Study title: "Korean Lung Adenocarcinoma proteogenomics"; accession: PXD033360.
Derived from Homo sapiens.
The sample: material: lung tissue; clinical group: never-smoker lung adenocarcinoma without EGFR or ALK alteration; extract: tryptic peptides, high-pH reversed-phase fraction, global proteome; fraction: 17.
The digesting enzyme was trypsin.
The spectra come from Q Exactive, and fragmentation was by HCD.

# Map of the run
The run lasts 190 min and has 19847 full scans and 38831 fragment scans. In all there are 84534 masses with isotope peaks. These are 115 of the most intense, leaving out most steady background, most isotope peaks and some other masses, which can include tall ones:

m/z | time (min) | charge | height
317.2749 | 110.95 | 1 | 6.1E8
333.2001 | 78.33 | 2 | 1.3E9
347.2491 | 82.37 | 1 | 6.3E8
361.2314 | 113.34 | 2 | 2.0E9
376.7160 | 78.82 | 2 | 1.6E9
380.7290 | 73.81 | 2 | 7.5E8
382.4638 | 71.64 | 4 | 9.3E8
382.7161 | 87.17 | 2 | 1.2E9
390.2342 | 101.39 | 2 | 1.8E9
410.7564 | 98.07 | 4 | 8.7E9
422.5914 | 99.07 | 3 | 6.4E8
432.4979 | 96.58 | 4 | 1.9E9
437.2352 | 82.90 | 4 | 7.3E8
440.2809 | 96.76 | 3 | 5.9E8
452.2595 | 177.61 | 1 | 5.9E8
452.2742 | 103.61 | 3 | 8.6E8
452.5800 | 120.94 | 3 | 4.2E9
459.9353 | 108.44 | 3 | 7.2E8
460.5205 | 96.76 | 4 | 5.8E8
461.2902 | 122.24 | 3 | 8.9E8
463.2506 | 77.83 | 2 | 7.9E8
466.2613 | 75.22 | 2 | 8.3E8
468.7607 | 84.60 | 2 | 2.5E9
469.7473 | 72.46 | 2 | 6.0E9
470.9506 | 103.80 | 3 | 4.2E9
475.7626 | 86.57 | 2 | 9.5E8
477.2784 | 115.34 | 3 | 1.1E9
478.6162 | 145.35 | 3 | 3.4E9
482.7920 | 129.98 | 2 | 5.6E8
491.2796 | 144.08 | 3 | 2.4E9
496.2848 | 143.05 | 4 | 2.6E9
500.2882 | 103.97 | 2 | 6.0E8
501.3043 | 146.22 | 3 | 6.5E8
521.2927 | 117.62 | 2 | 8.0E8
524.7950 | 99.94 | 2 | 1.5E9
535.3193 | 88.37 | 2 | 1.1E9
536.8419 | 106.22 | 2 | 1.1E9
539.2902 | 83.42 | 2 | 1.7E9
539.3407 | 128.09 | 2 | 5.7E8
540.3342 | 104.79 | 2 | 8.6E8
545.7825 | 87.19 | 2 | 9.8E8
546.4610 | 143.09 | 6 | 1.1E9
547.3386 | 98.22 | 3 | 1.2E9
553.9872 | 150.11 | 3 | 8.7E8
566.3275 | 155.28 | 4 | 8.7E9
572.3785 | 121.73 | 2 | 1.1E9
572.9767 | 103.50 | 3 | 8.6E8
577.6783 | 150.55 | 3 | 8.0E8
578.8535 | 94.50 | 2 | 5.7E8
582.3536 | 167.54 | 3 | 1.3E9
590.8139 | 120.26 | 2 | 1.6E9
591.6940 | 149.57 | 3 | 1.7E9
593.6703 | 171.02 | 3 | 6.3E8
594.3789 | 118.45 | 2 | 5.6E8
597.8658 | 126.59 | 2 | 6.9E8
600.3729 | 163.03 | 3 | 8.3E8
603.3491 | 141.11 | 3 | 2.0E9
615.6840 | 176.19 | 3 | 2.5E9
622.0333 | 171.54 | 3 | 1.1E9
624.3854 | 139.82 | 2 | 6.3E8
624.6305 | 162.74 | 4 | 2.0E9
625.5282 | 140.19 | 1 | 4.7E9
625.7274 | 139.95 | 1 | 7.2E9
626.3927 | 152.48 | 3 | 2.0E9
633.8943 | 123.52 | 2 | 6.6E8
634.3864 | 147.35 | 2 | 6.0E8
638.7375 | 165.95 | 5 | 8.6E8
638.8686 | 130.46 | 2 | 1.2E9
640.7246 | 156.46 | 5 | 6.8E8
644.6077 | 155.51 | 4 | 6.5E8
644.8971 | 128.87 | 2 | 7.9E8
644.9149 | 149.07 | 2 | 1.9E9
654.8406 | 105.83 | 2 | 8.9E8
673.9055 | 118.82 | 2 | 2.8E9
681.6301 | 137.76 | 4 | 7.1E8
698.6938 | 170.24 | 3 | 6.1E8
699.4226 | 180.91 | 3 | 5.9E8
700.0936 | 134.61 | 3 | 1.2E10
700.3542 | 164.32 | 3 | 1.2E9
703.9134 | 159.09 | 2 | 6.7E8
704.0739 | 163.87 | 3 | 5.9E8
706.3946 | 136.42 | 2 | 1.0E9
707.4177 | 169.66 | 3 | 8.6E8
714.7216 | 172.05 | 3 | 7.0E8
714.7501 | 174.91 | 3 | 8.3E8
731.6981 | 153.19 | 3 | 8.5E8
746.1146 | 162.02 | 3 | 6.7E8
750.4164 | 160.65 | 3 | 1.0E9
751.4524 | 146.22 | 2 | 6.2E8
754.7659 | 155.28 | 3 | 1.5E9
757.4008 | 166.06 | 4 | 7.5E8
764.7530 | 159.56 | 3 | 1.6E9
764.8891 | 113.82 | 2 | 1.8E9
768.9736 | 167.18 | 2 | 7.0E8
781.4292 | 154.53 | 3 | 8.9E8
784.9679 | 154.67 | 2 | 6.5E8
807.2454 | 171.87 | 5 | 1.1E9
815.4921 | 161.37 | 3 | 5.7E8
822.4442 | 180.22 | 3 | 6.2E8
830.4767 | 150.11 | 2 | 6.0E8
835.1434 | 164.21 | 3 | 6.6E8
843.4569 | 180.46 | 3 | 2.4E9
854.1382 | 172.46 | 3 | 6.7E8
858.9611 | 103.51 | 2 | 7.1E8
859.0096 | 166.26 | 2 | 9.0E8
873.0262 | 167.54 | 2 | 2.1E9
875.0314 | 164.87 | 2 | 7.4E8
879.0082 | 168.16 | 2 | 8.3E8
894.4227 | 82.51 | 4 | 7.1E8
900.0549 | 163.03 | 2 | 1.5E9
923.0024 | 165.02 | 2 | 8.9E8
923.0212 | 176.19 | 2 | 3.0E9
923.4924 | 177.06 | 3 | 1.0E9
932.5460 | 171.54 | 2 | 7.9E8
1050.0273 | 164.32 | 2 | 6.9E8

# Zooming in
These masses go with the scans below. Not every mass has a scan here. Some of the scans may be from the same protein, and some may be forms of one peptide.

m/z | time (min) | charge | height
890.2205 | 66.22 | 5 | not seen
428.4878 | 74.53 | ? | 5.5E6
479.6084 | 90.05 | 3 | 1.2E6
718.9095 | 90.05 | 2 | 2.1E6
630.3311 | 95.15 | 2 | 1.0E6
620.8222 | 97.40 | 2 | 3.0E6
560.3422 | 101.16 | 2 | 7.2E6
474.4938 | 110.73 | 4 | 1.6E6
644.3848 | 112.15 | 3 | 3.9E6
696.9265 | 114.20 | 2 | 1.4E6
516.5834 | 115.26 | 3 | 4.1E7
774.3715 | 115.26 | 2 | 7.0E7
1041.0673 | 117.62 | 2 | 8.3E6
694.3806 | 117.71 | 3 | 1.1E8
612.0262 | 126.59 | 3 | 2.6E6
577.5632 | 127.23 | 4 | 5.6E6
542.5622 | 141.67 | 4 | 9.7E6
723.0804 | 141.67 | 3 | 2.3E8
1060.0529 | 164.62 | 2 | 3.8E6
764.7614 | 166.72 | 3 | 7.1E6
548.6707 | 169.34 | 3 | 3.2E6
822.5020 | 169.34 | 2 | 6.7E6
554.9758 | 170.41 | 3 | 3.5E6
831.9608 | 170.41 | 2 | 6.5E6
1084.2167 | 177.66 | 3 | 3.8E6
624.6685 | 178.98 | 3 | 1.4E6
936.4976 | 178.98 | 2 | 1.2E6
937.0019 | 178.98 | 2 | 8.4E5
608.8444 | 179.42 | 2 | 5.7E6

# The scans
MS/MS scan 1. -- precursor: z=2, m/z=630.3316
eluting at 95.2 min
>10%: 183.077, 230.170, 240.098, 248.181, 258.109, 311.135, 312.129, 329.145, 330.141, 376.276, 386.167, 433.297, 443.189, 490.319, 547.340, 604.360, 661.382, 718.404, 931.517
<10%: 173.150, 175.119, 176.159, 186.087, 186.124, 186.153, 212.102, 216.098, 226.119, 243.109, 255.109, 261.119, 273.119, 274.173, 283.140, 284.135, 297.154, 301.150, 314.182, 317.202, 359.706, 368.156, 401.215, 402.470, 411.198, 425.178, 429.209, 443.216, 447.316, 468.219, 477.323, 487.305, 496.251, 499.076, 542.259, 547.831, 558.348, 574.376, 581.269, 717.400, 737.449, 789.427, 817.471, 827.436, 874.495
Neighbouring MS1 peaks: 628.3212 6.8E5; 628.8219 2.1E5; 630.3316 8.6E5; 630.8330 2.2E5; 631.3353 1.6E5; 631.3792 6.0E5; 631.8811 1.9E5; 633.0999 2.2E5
Labelled peaks: y1 (376.276) | y2 (433.297) | y3 (490.319) | y4 (547.340) | y5 (604.360) | y6 (661.382) | y7 (718.404) | y7 2+ (359.706) | y8 (817.471) | y9 (874.495) | y10 (931.517) | b3 (258.109) | b4 (329.145) | b5 (386.167) | b6 (443.189) | b7 (542.259) | b2-H2O (183.077) | b3-H2O (240.098) | b4-H2O (311.135) | b5-H2O (368.156) | b6-H2O (425.178) | b8-H2O (581.269) | a4 (301.150) | int. GAG (186.087) | int. SGA (216.098) | int. GAGG (243.109) | int. SGAG (273.119) | tag ion (230.170)
Putative peptide: (ac)-ASGAGGVGGGGGGK(tmt) (firm, 99%)
Source protein: Nuclear pore complex protein Nup153 (NUP153, P49790)

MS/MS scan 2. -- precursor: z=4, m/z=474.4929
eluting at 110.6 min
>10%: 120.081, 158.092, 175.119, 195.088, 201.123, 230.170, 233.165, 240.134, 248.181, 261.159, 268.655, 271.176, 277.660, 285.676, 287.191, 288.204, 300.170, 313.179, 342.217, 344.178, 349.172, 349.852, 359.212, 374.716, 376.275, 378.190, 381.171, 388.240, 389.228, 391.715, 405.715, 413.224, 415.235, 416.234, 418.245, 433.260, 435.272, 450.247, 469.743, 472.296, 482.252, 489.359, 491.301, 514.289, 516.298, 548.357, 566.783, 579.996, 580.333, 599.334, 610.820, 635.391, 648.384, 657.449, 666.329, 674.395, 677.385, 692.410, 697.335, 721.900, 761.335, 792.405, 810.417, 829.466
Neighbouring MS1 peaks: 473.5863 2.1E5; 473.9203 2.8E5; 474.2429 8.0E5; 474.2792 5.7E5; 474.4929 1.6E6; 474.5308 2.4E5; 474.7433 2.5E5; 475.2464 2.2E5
Labelled peaks: y1 (175.119) | y2 (288.204) | y3 (435.272) | y4 (548.357) | y5 (635.391) | y6 (692.410) | y7 (829.466) | y7 2+ (415.235) | b1 (287.191) | b2 (416.234) | y1-NH3 (158.092) | y2-NH3 (271.176) | y3-NH3 (418.245) | y6-H2O (674.395) | b5-CH4SO (761.335) | a2 (388.240) | imm. F (120.081) | tag ion (230.170)
Putative peptide: (tmt)-GEM(ox)M(ox)DLQHGSLFLR (good, 90%)
Source protein: L-lactate dehydrogenase A chain (LDHA, P00338)

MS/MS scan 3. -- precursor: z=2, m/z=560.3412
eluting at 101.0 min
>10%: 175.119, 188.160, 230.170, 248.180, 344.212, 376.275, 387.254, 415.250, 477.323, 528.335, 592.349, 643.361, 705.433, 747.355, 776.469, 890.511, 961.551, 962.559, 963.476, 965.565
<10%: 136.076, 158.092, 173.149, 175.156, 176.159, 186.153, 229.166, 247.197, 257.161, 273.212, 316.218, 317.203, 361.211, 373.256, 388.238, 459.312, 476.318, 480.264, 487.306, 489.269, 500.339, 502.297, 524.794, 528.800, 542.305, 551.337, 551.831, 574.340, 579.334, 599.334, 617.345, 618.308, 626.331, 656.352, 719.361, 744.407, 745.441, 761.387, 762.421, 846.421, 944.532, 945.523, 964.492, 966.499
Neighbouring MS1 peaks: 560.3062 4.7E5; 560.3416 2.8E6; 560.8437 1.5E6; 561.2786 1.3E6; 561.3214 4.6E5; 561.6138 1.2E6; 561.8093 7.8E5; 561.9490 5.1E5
Labelled peaks: no assignments
Putative peptide: unassigned

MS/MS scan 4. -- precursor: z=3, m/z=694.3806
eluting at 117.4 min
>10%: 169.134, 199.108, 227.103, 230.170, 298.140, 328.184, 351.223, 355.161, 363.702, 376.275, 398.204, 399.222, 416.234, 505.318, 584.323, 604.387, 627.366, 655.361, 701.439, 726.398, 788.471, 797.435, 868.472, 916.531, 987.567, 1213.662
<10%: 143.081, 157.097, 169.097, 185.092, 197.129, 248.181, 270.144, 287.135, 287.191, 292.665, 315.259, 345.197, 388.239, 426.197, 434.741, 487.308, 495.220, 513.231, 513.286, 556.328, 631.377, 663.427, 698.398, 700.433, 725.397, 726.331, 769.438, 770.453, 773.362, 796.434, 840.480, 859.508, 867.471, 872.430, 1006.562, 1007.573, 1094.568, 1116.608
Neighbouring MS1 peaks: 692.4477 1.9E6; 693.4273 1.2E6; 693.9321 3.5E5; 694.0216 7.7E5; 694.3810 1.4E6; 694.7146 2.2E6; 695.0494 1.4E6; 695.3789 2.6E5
Labelled peaks: y1 (376.275) | y2 (505.318) | y3 (604.387) | y4 (701.439) | y4 2+ (351.223) | y5 (788.471) | y6 (859.508) | y7 (916.531) | y8 (987.567) | y9 (1116.608) | y10 (1213.662) | b1 (287.191) | b2 (416.234) | b3 (513.286) | b4 (584.323) | b5 (655.361) | b6 (726.398) | b7 (797.435) | b8 (868.472) | b10 (1094.568) | y2-H2O (487.308) | a2 (388.239) | a4 (556.328) | a5 (627.366) | a7 (769.438) | a8 (840.480) | int. AA (143.081) | int. SP-CO (157.097) | int. PA (169.097) | int. PV-CO (169.134) | int. SP (185.092) | int. PV (197.129) | int. EP-CO (199.108) | int. EP (227.103) | int. AGAS (287.135) | int. EPA (298.140) | int. PEAG (355.161) | int. PEAGA (426.197) | int. PEAGAS (513.231) | tag ion (230.170)
Putative peptide: (tmt)-GEPAAAAAPEAGASPVEK(tmt) (firm, 99%)
Source protein: Myristoylated alanine-rich C-kinase substrate (MARCKS, P29966)

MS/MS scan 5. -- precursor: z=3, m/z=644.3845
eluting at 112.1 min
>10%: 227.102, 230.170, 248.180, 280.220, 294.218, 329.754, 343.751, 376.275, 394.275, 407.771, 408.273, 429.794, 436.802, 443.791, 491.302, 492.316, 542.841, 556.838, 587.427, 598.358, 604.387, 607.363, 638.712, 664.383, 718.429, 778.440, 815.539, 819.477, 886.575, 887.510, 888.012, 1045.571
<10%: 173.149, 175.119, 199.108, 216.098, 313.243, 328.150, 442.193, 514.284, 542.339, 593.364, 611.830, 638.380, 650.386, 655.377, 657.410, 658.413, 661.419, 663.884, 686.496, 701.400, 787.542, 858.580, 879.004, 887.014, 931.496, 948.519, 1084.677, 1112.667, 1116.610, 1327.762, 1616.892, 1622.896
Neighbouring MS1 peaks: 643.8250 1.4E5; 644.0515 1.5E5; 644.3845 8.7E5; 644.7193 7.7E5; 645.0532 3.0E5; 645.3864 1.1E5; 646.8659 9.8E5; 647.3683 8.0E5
Labelled peaks: y1 (376.275) | y2 (491.302) | y3 (604.387) | y4 (718.429) | y5 (819.477) | y6 (948.519) | y7 (1045.571) | y8 (1116.610) | b1 (587.427) | b1 2+ (294.218) | b2 (686.496) | b2 2+ (343.751) | b3 (815.539) | b3 2+ (408.273) | b4 (886.575) | b4 2+ (443.791) | b5 2+ (492.316) | b6 (1112.667) | b6 2+ (556.838) | b7 2+ (607.363) | b8 (1327.762) | b8 2+ (664.383) | b10 2+ (778.440) | y4-NH3 (701.400) | y6-NH3 (931.496) | y7-H2O 2+ (514.284) | b7-H2O 2+ (598.358) | b8-H2O 2+ (655.377) | a3 (787.542) | a4 (858.580) | a6 (1084.677) | parent-H2O 3+ (638.380) | parent-NH3 3+ (638.712) | int. PE-CO (199.108) | int. TN (216.098) | int. PE (227.102) | int. PET (328.150) | int. PETN (442.193) | tag ion (230.170)
Putative peptide: (tmt)-K(tmt)VEAPETNIDK(tmt) (firm, 99%)
Source protein: Zinc finger CCCH domain-containing protein 11A (ZC3H11A, O75152)

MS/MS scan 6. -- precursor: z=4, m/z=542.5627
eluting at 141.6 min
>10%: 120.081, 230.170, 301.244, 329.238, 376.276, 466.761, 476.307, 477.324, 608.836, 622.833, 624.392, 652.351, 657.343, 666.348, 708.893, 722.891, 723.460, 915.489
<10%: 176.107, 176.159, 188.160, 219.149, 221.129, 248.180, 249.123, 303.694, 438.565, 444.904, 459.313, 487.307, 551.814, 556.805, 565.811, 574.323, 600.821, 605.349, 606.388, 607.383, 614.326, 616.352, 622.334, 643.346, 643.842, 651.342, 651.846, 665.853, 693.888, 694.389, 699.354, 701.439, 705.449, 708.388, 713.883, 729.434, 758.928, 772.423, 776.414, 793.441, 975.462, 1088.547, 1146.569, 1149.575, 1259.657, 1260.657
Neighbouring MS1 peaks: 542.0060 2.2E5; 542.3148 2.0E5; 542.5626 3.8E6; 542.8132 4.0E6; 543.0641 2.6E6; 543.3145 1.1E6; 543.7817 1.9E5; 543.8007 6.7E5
Labelled peaks: y1 (376.276) | y2 (477.324) | y3 (624.392) | y4 (723.460) | b1 (329.238) | b2 (476.307) | b3 (605.349) | b5 (776.414) | b6 2+ (466.761) | b8 2+ (565.811) | b9 2+ (622.833) | b10 2+ (666.348) | b11 2+ (722.891) | b12 2+ (772.423) | y2-H2O (459.313) | y3-H2O 2+ (303.694) | y4-H2O (705.449) | b6-NH3 (915.489) | b8-H2O 2+ (556.805) | b9-NH3 2+ (614.326) | b10-H2O 2+ (657.343) | b11-H2O 2+ (713.883) | a1 (301.244) | int. FT-CO (221.129) | int. FT (249.123) | imm. F (120.081) | tag ion (230.170)
Putative peptide: (tmt)-VFEGNRPTNSIVFTK(tmt) (firm, 99%)
Source protein: Glucose-6-phosphate isomerase (GPI, P06744)

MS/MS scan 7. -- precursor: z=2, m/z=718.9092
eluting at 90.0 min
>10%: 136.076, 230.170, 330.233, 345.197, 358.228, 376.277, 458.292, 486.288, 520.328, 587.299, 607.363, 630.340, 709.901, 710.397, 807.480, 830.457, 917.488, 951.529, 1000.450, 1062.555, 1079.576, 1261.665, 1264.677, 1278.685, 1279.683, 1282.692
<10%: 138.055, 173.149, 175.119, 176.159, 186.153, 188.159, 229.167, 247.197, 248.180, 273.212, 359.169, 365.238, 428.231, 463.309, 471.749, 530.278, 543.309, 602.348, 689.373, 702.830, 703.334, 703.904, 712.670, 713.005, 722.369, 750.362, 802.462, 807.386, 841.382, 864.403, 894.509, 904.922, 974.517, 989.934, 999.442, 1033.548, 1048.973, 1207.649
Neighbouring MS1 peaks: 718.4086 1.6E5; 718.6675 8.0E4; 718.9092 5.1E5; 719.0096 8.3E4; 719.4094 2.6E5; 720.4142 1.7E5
Labelled peaks: y1 (376.277) | y2 (463.309) | y3 (520.328) | y4 (607.363) | y6 (807.480) | y7 (894.509) | y8 (951.529) | b1 (358.228) | b2 (486.288) | b3 (543.309) | b4 (630.340) | b6 (830.457) | b7 (917.488) | b8 (974.517) | y9-NH3 (1062.555) | a1 (330.233) | a2 (458.292) | a4 (602.348) | a6 (802.462) | parent-H2O 2+ (709.901) | parent-NH3 2+ (710.397) | tag ion (230.170)
Putative peptide: (tmt)-QQGSSLSGSK(tmt) (firm, 99%)
Source protein: ARF GTPase-activating protein GIT2 (GIT2, Q14161)

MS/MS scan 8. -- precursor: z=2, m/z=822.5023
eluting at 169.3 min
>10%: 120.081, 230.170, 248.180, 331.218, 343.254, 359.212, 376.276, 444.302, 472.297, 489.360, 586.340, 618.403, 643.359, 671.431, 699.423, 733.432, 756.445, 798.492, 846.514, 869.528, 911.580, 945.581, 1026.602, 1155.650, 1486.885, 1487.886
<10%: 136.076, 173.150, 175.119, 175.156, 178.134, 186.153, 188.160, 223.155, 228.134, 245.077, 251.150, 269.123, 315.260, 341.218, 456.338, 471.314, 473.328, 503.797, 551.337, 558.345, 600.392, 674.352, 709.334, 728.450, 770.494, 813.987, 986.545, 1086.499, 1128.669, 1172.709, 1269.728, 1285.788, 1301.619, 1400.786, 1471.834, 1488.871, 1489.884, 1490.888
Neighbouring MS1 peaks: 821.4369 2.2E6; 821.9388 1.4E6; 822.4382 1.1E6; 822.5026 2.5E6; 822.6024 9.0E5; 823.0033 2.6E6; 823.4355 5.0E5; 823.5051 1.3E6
Labelled peaks: y1 (376.276) | y2 (489.360) | y3 (618.403) | y4 (733.432) | y5 (846.514) | y6 (945.581) | y8 (1172.709) | y9 (1285.788) | b1 (359.212) | b2 (472.297) | b3 (586.340) | b4 (699.423) | b5 (798.492) | b6 (911.580) | b7 (1026.602) | b8 (1155.650) | y3-H2O (600.392) | a1 (331.218) | a2 (444.302) | a3 (558.345) | a4 (671.431) | a5 (770.494) | parent-NH3 2+ (813.987) | int. LN (228.134) | int. DE (245.077) | int. LNL (341.218) | tag ion (230.170)
Putative peptide: (tmt)-ELNLVLDEIK(tmt) (firm, 99%)
Source protein: Alpha-1,3-mannosyl-glycoprotein 4-beta-N-acetylglucosaminyltransferase B (MGAT4B, Q9UQ53)

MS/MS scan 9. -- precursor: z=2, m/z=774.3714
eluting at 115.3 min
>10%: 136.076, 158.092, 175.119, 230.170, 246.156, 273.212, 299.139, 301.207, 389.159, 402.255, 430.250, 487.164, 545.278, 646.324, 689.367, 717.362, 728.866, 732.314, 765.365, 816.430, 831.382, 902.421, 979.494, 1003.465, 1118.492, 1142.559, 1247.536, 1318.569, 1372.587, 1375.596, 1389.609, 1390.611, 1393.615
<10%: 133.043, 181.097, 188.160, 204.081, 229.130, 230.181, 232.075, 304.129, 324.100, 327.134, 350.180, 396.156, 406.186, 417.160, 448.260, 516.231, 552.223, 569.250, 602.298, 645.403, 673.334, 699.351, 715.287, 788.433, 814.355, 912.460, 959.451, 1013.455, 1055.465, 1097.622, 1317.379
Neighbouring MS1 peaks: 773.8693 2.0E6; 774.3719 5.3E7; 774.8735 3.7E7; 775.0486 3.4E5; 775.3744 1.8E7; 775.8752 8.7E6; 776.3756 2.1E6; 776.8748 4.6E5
Labelled peaks: y1 (175.119) | y2 (246.156) | y3 (406.186) | y4 (569.250) | y5 (732.314) | y6 (831.382) | y7 (902.421) | y8 (1003.465) | y9 (1118.492) | y10 (1247.536) | b1 (301.207) | b2 (430.250) | b3 (545.278) | b4 (646.324) | b5 (717.362) | b6 (816.430) | b7 (979.494) | b8 (1142.559) | y1-NH3 (158.092) | y2-NH3 (229.130) | y3-NH3 (389.159) | y4-NH3 (552.223) | y5-NH3 (715.287) | y6-NH3 (814.355) | b5-H2O (699.351) | a1 (273.212) | a2 (402.255) | a5 (689.367) | a6 (788.433) | parent-H2O 2+ (765.365) | int. C(cam)A-CO (204.081) | int. C(cam)A (232.075) | int. YY-CO (299.139) | int. YC(cam) (324.100) | int. YY (327.134) | int. EDTA (417.160) | int. YYC(cam) (487.164) | imm. C(cam) (133.043) | imm. Y (136.076) | tag ion (230.170)
Putative peptide: (tmt)-AEDTAVYYC(cam)AR (firm, 99%)
Source protein: Immunoglobulin alpha-2 heavy chain (P0DOX2) (or a close relative)

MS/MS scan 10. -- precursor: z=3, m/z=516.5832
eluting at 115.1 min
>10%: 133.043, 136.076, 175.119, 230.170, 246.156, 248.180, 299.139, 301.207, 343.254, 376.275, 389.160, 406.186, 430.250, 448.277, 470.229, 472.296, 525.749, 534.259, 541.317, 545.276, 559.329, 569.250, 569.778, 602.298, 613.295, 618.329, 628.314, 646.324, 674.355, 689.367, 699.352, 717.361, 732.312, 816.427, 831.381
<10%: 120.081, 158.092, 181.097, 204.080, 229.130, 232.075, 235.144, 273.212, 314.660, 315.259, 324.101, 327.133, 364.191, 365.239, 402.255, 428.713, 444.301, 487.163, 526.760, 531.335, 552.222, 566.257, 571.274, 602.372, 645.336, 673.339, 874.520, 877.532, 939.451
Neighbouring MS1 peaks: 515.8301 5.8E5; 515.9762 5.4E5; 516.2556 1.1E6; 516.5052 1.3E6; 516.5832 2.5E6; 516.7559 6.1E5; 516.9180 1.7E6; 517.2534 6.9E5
The same neutral mass as scan 9, in a different charge state and at about the same time. Shared peaks include that scan's b5, b6, y1, y2, y3, y4, y5 and y6.
Labelled peaks: y1 (175.119) | y2 (246.156) | y3 (406.186) | y4 (569.250) | y5 (732.312) | y6 (831.381) | b1 (301.207) | b2 (430.250) | b3 (545.276) | b4 (646.324) | b5 (717.361) | b6 (816.427) | y1-NH3 (158.092) | y2-NH3 (229.130) | y3-NH3 (389.160) | y4-NH3 (552.222) | b4-H2O (628.314) | b5-H2O (699.352) | a1 (273.212) | a2 (402.255) | a4 (618.329) | a5 (689.367) | int. C(cam)A-CO (204.080) | int. C(cam)A (232.075) | int. YY-CO (299.139) | int. YC(cam) (324.101) | int. YY (327.133) | int. YYC(cam) (487.163) | imm. C(cam) (133.043) | imm. Y (136.076) | tag ion (230.170)
Putative peptide: (tmt)-AEDTAVYYC(cam)AR (firm, 99%)
Source protein: Immunoglobulin alpha-2 heavy chain (P0DOX2) (or a close relative)

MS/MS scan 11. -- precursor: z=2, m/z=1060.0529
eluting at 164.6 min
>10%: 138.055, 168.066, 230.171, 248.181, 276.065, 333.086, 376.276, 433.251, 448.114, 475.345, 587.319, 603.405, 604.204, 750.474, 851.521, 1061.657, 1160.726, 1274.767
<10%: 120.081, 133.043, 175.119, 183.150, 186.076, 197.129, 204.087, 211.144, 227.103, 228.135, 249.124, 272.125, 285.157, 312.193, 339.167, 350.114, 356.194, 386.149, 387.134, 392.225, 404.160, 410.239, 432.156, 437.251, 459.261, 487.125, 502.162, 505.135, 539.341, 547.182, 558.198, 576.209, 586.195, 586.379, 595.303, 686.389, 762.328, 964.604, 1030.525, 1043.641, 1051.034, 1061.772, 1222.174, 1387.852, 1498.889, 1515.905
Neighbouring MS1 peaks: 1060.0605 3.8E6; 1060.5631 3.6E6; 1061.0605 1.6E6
Labelled peaks: y1 (376.276) | y2 (475.345) | y3 (603.405) | y4 (750.474) | y5 (851.521) | y6 (964.604) | y7 (1061.657) | y8 (1160.726) | y9 (1274.767) | y10 (1387.852) | y11 (1515.905) | b3 (333.086) | b4 (448.114) | b5 (505.135) | b6 (604.204) | y3-NH3 (586.379) | y7-H2O (1043.641) | y11-NH3 (1498.889) | b5-H2O (487.125) | b6-H2O (586.195) | a6 (576.209) | int. PI-CO (183.150) | int. VP (197.129) | int. PI (211.144) | int. VQ (228.135) | int. TF (249.124) | int. DGV (272.125) | int. DC(cam) (276.065) | int. GVQ (285.157) | int. PIT (312.193) | int. QIN (356.194) | int. C(cam)DGV (432.156) | int. PITF (459.261) | int. PITFQ (587.319) | int. PITFQV (686.389) | imm. F (120.081) | imm. C(cam) (133.043) | tag ion (230.171)
Putative peptide: GDC(cam)DGVQINVPITFQVK(tmt) (firm, 99%)
Source protein: Integrin beta-2 (ITGB2, P05107)

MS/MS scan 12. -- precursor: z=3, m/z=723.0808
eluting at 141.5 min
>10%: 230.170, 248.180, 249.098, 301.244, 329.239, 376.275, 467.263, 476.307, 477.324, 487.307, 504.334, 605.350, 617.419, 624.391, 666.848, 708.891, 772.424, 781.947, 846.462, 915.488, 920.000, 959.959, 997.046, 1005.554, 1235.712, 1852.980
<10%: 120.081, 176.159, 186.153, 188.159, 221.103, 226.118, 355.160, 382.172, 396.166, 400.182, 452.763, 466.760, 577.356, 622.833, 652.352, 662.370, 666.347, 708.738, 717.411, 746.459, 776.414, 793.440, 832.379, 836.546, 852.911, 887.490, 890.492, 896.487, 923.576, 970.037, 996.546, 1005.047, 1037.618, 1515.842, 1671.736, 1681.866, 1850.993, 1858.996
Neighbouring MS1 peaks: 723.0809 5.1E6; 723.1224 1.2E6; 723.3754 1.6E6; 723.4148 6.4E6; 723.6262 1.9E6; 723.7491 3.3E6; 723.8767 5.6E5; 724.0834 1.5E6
The same neutral mass as scan 6, in a different charge state and at about the same time. Shared peaks include scan 6's b5, b6 2+, b9 2+, b10 2+, b12 2+, y1, y2 and y3.
Labelled peaks: y1 (376.275) | y2 (477.324) | y3 (624.391) | y5 (836.546) | y6 (923.576) | y7 (1037.618) | y9 (1235.712) | y12 2+ (781.947) | y13 2+ (846.462) | y14 2+ (920.000) | b1 (329.239) | b2 (476.307) | b3 (605.350) | b4 (662.370) | b5 (776.414) | b6 2+ (466.760) | b9 2+ (622.833) | b10 2+ (666.347) | b12 2+ (772.424) | b14 2+ (896.487) | b6-NH3 (915.488) | a1 (301.244) | a3 (577.356) | parent-NH3 3+ (717.411) | int. PTNS (400.182) | imm. F (120.081) | tag ion (230.170) | b6 2+ isotope (467.263) | b10 2+ isotope (666.848)
Putative peptide: (tmt)-VFEGNRPTNSIVFTK(tmt) (firm, 99%)
Source protein: Glucose-6-phosphate isomerase (GPI, P06744)

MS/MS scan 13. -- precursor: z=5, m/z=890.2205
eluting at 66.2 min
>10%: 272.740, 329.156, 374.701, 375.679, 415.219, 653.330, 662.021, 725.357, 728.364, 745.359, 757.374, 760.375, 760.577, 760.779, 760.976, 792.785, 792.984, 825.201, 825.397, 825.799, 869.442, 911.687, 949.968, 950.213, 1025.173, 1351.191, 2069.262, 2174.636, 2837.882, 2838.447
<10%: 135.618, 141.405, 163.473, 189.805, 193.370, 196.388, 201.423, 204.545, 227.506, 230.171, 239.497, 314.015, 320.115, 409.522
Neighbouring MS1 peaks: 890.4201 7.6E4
Labelled peaks: no assignments
Putative peptide: no reliable match

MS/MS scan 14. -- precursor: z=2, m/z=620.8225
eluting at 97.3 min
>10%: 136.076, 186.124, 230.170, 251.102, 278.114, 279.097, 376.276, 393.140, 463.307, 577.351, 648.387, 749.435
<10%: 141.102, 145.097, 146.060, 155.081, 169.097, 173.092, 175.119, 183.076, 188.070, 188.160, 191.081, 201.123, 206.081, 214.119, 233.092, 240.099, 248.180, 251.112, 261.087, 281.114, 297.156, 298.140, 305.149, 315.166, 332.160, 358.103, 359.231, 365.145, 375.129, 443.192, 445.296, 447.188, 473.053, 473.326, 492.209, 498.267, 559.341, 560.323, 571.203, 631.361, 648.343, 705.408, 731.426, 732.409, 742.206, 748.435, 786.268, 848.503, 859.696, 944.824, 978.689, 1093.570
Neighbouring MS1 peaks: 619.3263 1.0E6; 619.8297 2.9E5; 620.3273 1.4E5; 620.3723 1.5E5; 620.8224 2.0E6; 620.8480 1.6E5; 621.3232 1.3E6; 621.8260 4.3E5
Labelled peaks: y1 (376.276) | y2 (463.307) | y3 (577.351) | y4 (648.387) | y5 (749.435) | y6 (848.503) | b2 (279.097) | b3 (393.140) | b4 (492.209) | y2-H2O (445.296) | y3-H2O (559.341) | y3-NH3 (560.323) | y4-NH3 (631.361) | y5-H2O (731.426) | y5-NH3 (732.409) | b2-H2O (261.087) | b3-H2O (375.129) | a2 (251.102) | a3 (365.145) | int. TA-CO (145.097) | int. TA-H2O (155.081) | int. TA (173.092) | int. NV-CO (186.124) | int. VT (201.123) | int. NV (214.119) | int. YN (278.114) | int. NVT-H2O (297.156) | int. NVT (315.166) | imm. Y (136.076) | tag ion (230.170)
Putative peptide: DYNVTANSK(tmt) (firm, 99%)
Source protein: L-lactate dehydrogenase A chain (LDHA, P00338)

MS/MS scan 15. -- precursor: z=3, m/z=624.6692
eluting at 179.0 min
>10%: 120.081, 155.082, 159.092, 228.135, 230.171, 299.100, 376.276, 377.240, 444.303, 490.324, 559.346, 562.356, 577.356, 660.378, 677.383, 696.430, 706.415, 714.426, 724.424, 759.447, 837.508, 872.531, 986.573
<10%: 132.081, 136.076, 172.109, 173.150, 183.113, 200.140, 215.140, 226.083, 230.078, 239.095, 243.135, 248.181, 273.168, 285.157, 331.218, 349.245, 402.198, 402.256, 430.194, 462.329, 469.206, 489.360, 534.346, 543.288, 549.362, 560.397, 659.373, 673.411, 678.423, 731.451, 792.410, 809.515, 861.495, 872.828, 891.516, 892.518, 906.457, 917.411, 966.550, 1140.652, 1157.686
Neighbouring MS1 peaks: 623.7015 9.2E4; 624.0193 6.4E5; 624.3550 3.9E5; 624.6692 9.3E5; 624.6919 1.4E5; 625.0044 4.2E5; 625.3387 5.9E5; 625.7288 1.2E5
Labelled peaks: y1 (376.276) | y2 (562.356) | y3 (677.383) | y4 (792.410) | y5 (906.457) | b1 (377.240) | b2 (490.324) | b3 (577.356) | b4 (724.424) | b5 (837.508) | b6 (966.550) | y2-NH3 2+ (273.168) | y3-H2O (659.373) | b3-H2O (559.346) | b4-H2O (706.415) | a1 (349.245) | a2 (462.329) | a3 (549.362) | a4 (696.430) | a5 (809.515) | int. LE-CO (215.140) | int. ND (230.078) | int. LE (243.135) | imm. F (120.081) | imm. W (159.092) | tag ion (230.171)
Putative peptide: (tmt)-FLSFLENDDWK(tmt) (firm, 99%)
Source protein: Serine protease FAM111A (FAM111A, Q96PZ2)

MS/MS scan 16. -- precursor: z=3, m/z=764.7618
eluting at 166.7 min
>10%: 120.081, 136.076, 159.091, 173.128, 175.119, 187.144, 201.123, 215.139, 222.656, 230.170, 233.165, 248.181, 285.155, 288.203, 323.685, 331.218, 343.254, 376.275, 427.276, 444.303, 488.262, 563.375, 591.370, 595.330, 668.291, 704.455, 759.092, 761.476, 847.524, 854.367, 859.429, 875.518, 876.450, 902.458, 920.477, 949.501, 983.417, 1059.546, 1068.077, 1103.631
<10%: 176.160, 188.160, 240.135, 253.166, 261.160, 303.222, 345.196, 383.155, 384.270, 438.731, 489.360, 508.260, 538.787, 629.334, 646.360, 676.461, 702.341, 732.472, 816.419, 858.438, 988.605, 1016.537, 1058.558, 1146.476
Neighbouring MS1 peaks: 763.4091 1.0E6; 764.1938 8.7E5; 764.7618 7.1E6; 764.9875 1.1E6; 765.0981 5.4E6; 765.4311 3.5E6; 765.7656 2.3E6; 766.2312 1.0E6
Labelled peaks: y1 (175.119) | y3 2+ (222.656) | y5 (646.360) | y5 2+ (323.685) | y7 (876.450) | y7 2+ (438.731) | y8 2+ (488.262) | y9 2+ (538.787) | y10 2+ (595.330) | b1 (331.218) | b2 (444.303) | b3 (591.370) | b4 (704.455) | b5 (761.476) | b6 (875.518) | b7 (988.605) | b8 (1103.631) | y3-NH3 (427.276) | y5-NH3 (629.334) | y7-H2O (858.438) | y7-NH3 (859.429) | y9-H2O (1058.558) | y9-NH3 (1059.546) | a1 (303.222) | a3 (563.375) | a4 (676.461) | a6 (847.524) | parent-NH3 3+ (759.092) | int. TV-CO (173.128) | int. IT-CO (187.144) | int. TV (201.123) | int. IT (215.139) | int. LF-CO (233.165) | int. LF (261.160) | int. LGN (285.155) | imm. F (120.081) | tag ion (230.170)
Putative peptide: (tmt)-TLFLGNLDITVTESDLRR (firm, 98%)
Source protein: RNA-binding protein 15 (RBM15, Q96T37)

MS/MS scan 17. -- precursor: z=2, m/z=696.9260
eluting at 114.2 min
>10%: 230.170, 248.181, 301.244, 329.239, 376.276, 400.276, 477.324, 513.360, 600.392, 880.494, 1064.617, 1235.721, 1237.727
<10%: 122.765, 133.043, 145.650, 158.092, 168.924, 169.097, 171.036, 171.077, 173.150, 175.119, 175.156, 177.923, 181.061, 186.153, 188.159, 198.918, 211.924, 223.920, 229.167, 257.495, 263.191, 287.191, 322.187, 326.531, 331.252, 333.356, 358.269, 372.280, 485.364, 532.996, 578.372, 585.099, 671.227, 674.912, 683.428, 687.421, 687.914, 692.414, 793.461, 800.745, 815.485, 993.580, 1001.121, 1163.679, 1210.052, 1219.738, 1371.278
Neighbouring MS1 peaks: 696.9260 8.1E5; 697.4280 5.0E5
Labelled peaks: y1 (376.276) | y2 (477.324) | y3 (578.372) | y4 (692.414) | y5 (793.461) | y6 (880.494) | y7 (993.580) | y8 (1064.617) | b1 (329.239) | b2 (400.276) | b3 (513.360) | b4 (600.392) | b6 (815.485) | y1-H2O (358.269) | b5-H2O (683.428) | a1 (301.244) | a2 (372.280) | a3 (485.364) | tag ion (230.170)
Putative peptide: (tmt)-VALSTNTTK(tmt) (firm, 99%)
Source protein: Glucose-6-phosphate isomerase (GPI, P06744)

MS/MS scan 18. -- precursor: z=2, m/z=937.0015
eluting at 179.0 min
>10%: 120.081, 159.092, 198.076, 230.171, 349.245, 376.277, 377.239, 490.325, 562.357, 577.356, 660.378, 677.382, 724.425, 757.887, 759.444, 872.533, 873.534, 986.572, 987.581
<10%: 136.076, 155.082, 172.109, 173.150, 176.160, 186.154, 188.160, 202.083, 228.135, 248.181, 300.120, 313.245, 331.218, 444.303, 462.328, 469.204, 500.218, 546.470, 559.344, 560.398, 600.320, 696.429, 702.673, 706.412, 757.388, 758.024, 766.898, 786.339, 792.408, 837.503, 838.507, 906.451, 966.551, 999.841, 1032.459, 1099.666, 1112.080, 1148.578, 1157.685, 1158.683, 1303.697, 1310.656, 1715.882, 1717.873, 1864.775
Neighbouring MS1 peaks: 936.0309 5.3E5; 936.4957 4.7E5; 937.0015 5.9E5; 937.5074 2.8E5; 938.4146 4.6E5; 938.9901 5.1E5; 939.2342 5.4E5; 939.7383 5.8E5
Labelled peaks: y1 (376.277) | y2 (562.357) | y3 (677.382) | y4 (792.408) | y5 (906.451) | y7 (1148.578) | b1 (377.239) | b2 (490.325) | b3 (577.356) | b4 (724.425) | b5 (837.503) | b6 (966.551) | b9 (1310.656) | b3-H2O (559.344) | b4-H2O (706.412) | a1 (349.245) | a2 (462.328) | a4 (696.429) | imm. F (120.081) | imm. W (159.092) | tag ion (230.171) | b5 isotope (838.507)
Putative peptide: (tmt)-FLSFLENDDWK(tmt) as its M+1 isotope (firm, 99%)
Source protein: Serine protease FAM111A (FAM111A, Q96PZ2)

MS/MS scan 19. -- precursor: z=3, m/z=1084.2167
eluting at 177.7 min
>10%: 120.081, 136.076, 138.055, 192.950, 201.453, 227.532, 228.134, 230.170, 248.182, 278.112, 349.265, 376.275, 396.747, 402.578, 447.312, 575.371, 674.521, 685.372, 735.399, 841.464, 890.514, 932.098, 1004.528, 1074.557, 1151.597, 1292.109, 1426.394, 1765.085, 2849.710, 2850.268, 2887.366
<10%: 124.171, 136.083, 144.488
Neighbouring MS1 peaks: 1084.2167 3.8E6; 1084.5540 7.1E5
Labelled peaks: no assignments
Putative peptide: unknown

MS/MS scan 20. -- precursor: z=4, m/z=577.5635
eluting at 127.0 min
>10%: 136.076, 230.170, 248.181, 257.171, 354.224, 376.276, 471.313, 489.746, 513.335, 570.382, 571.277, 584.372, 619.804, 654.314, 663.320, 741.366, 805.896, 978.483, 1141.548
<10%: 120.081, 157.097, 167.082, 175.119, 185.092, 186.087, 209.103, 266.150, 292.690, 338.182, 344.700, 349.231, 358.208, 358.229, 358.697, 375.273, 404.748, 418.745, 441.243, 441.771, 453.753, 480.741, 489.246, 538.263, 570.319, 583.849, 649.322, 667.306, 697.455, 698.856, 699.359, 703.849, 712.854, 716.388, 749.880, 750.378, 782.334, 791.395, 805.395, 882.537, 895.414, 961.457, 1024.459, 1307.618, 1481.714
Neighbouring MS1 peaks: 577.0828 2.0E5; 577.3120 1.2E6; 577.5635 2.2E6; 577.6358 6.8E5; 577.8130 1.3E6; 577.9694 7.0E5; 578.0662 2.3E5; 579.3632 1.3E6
Labelled peaks: y1 (376.276) | y2 (513.335) | y2 2+ (257.171) | y3 (584.372) | y3 2+ (292.690) | y4 (697.455) | y4 2+ (349.231) | y6 (882.537) | y6 2+ (441.771) | b4 (716.388) | b4 2+ (358.697) | b6 (978.483) | b6 2+ (489.746) | b7 (1141.548) | b7 2+ (571.277) | b8 2+ (619.804) | b9 2+ (663.320) | b10 2+ (712.854) | b11 (1481.714) | b11 2+ (741.366) | b12 2+ (805.395) | y5-NH3 2+ (404.748) | b3-NH3 (570.319) | b4-NH3 (699.359) | b6-NH3 (961.457) | b6-H2O 2+ (480.741) | b9-H2O (1307.618) | b9-H2O 2+ (654.314) | b10-H2O 2+ (703.849) | int. VG (157.097) | int. PS-H2O (167.082) | int. PS (185.092) | int. GQ (186.087) | int. AH (209.103) | imm. F (120.081) | imm. Y (136.076) | tag ion (230.170) | b12 2+ isotope (805.896)
Putative peptide: (tmt)-RSNEFDYPSVGQLAHK(tmt) as its M+1 isotope (firm, 99%)
Source protein: Integrin beta-2 (ITGB2, P05107)

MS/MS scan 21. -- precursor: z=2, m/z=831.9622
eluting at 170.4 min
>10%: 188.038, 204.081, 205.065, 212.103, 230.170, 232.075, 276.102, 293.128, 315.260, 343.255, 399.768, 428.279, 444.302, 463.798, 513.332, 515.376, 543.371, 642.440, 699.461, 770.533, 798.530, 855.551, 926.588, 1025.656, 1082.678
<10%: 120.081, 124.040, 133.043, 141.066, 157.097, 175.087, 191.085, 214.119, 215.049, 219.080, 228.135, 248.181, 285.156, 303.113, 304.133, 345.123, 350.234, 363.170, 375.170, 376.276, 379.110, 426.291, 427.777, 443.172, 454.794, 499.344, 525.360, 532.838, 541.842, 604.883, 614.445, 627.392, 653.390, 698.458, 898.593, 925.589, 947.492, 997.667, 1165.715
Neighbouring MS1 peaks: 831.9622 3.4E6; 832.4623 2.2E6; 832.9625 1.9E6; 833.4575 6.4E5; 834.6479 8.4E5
Labelled peaks: y3 (363.170) | b1 (343.255) | b2 (444.302) | b3 (543.371) | b4 (642.440) | b5 (699.461) | b6 (798.530) | b7 (855.551) | b8 (926.588) | b9 (1025.656) | b10 (1082.678) | b2-H2O (426.291) | b3-H2O (525.360) | b11-CH4SO (1165.715) | a1 (315.260) | a3 (515.376) | a4 (614.445) | a6 (770.533) | a8 (898.593) | a9 (997.667) | int. VG (157.097) | int. M(ox)A-CO (191.085) | int. AC(cam)-CO (204.081) | int. GM(ox) (205.065) | int. GVG (214.119) | int. M(ox)A (219.080) | int. VGA (228.135) | int. AC(cam) (232.075) | int. GM(ox)A (276.102) | int. GVGA (285.156) | int. AC(cam)A (303.113) | int. VGM(ox) (304.133) | int. AVGM(ox) (375.170) | int. M(ox)AC(cam) (379.110) | imm. C(cam) (133.043) | tag ion (230.170)
Putative peptide: (tmt)-ITVVGVGAVGM(ox)AC(cam)AI (firm, 99%)
Source protein: L-lactate dehydrogenase A chain (LDHA, P00338)

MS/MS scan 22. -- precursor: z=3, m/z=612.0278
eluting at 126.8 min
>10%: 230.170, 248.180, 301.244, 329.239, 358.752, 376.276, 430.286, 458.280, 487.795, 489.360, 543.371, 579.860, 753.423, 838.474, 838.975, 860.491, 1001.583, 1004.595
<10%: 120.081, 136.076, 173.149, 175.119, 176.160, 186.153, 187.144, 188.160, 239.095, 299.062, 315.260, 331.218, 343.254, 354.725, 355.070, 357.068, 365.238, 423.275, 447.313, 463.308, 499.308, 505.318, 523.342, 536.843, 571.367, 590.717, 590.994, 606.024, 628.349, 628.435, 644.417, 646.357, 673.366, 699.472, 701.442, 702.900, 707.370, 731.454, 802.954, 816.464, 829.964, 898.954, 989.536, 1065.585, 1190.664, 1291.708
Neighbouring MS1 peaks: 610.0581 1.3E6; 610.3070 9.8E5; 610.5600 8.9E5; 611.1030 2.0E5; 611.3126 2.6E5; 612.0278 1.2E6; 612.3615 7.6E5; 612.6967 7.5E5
Labelled peaks: y1 (376.276) | y2 (489.360) | y4 2+ (358.752) | y5 2+ (423.275) | y6 2+ (487.795) | y8 (1190.664) | y9 (1291.708) | y9 2+ (646.357) | y10 2+ (702.900) | y11 2+ (753.423) | b1 (329.239) | b2 (430.286) | b3 (543.371) | b4 (644.417) | b5 (731.454) | b6 (860.491) | b7 (989.536) | b10 2+ (673.366) | y3-NH3 (628.435) | y4-NH3 (699.472) | a1 (301.244) | parent-H2O 3+ (606.024) | tag ion (230.170)
Putative peptide: (tmt)-VTLTSEEEARLK(tmt) (firm, 99%)
Source protein: L-lactate dehydrogenase A chain (LDHA, P00338)

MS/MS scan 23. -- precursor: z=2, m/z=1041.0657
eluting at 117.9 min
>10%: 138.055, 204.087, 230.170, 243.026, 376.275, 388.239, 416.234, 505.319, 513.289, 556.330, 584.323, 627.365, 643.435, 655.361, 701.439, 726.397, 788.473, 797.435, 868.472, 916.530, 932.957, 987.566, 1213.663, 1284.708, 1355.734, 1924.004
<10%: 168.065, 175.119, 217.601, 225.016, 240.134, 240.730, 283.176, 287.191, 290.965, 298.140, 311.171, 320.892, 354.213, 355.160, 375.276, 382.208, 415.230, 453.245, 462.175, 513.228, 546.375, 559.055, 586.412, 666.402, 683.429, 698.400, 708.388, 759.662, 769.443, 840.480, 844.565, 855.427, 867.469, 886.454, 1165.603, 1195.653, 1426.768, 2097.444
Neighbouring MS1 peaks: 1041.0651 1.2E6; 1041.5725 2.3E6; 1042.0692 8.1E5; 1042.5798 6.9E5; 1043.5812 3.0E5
The same neutral mass as scan 4, in a different charge state. Shared peaks include that scan's b8, y1, y2, y4, y5, y7, y8 and y10.
Labelled peaks: y1 (376.275) | y2 (505.319) | y4 (701.439) | y5 (788.473) | y7 (916.530) | y8 (987.566) | y10 (1213.663) | y11 (1284.708) | y12 (1355.734) | y13 (1426.768) | b1 (287.191) | b2 (416.234) | b3 (513.289) | b4 (584.323) | b5 (655.361) | b6 (726.397) | b7 (797.435) | b8 (868.472) | b11 (1165.603) | y4-H2O (683.429) | y10-H2O (1195.653) | b6-H2O (708.388) | a2 (388.239) | a4 (556.330) | a5 (627.365) | a6 (698.400) | a7 (769.443) | a8 (840.480) | int. PAA (240.134) | int. EPA (298.140) | int. PAAA (311.171) | int. PEAG (355.160) | int. PAAAA (382.208) | int. PAAAAA (453.245) | int. PEAGAS (513.228) | tag ion (230.170)
Putative peptide: (tmt)-GEPAAAAAPEAGASPVEK(tmt) (firm, 99%)
Source protein: Myristoylated alanine-rich C-kinase substrate (MARCKS, P29966)

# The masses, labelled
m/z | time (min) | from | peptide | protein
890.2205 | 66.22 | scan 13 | unknown | -
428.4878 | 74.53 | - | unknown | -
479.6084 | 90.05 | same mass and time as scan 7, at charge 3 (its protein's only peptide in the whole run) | (tmt)-QQGSSLSGSK(tmt) | GIT2 (rests on one peptide)
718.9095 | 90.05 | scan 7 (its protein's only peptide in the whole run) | (tmt)-QQGSSLSGSK(tmt) | GIT2 (rests on one peptide)
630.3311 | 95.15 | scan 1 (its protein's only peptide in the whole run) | (ac)-ASGAGGVGGGGGGK(tmt) | NUP153 (rests on one peptide)
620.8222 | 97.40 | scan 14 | DYNVTANSK(tmt) | LDHA
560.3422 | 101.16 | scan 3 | unknown | -
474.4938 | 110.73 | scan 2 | (tmt)-GEM(ox)M(ox)DLQHGSLFLR | LDHA
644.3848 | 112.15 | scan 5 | (tmt)-K(tmt)VEAPETNIDK(tmt) | ZC3H11A
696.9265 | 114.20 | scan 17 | (tmt)-VALSTNTTK(tmt) | GPI
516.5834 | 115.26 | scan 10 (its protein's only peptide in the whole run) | (tmt)-AEDTAVYYC(cam)AR | Immunoglobulin alpha-2 heavy chain (P0DOX2) (or a close relative) (rests on one peptide)
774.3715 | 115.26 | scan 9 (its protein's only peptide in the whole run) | (tmt)-AEDTAVYYC(cam)AR | Immunoglobulin alpha-2 heavy chain (P0DOX2) (or a close relative) (rests on one peptide)
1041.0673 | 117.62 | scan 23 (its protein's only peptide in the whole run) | (tmt)-GEPAAAAAPEAGASPVEK(tmt) | MARCKS (rests on one peptide)
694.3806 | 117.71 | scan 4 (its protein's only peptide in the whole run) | (tmt)-GEPAAAAAPEAGASPVEK(tmt) | MARCKS (rests on one peptide)
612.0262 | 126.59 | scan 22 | (tmt)-VTLTSEEEARLK(tmt) | LDHA
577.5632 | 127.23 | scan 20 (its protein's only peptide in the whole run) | (tmt)-RSNEFDYPSVGQLAHK(tmt) as its M+1 isotope | ITGB2 (rests on one peptide)
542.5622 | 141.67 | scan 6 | (tmt)-VFEGNRPTNSIVFTK(tmt) | GPI
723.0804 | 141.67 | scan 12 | (tmt)-VFEGNRPTNSIVFTK(tmt) | GPI
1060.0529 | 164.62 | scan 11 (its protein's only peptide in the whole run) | GDC(cam)DGVQINVPITFQVK(tmt) | ITGB2 (rests on one peptide)
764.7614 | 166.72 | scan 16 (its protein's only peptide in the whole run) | (tmt)-TLFLGNLDITVTESDLRR | RBM15 (rests on one peptide)
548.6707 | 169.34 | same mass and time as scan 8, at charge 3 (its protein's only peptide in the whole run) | (tmt)-ELNLVLDEIK(tmt) | MGAT4B (rests on one peptide)
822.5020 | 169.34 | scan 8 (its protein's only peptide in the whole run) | (tmt)-ELNLVLDEIK(tmt) | MGAT4B (rests on one peptide)
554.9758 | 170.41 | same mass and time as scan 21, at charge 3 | (tmt)-ITVVGVGAVGM(ox)AC(cam)AI | LDHA
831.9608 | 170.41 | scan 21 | (tmt)-ITVVGVGAVGM(ox)AC(cam)AI | LDHA
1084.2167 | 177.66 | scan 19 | unknown | -
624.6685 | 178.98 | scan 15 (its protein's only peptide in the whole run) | (tmt)-FLSFLENDDWK(tmt) | FAM111A (rests on one peptide)
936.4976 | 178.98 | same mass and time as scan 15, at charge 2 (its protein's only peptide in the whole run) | (tmt)-FLSFLENDDWK(tmt) | FAM111A (rests on one peptide)
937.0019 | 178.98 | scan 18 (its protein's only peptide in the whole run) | (tmt)-FLSFLENDDWK(tmt) as its M+1 isotope | FAM111A (rests on one peptide)
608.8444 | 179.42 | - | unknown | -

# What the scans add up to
- Scans 2, 14, 21 and 22: 4 peptides of L-lactate dehydrogenase A chain (LDHA, P00338). These scans cover residues 23-37, 60-73, 82-90 and 306-317 of its 332 residues.
- Scans 6, 12 and 17: 2 peptides of Glucose-6-phosphate isomerase (GPI, P06744). These scans cover residues 244-252 and 467-481 of its 558 residues.
- Scans 11 and 20: 2 peptides of Integrin beta-2 (ITGB2, P05107). These scans cover residues 295-310 and 398-414 of its 769 residues.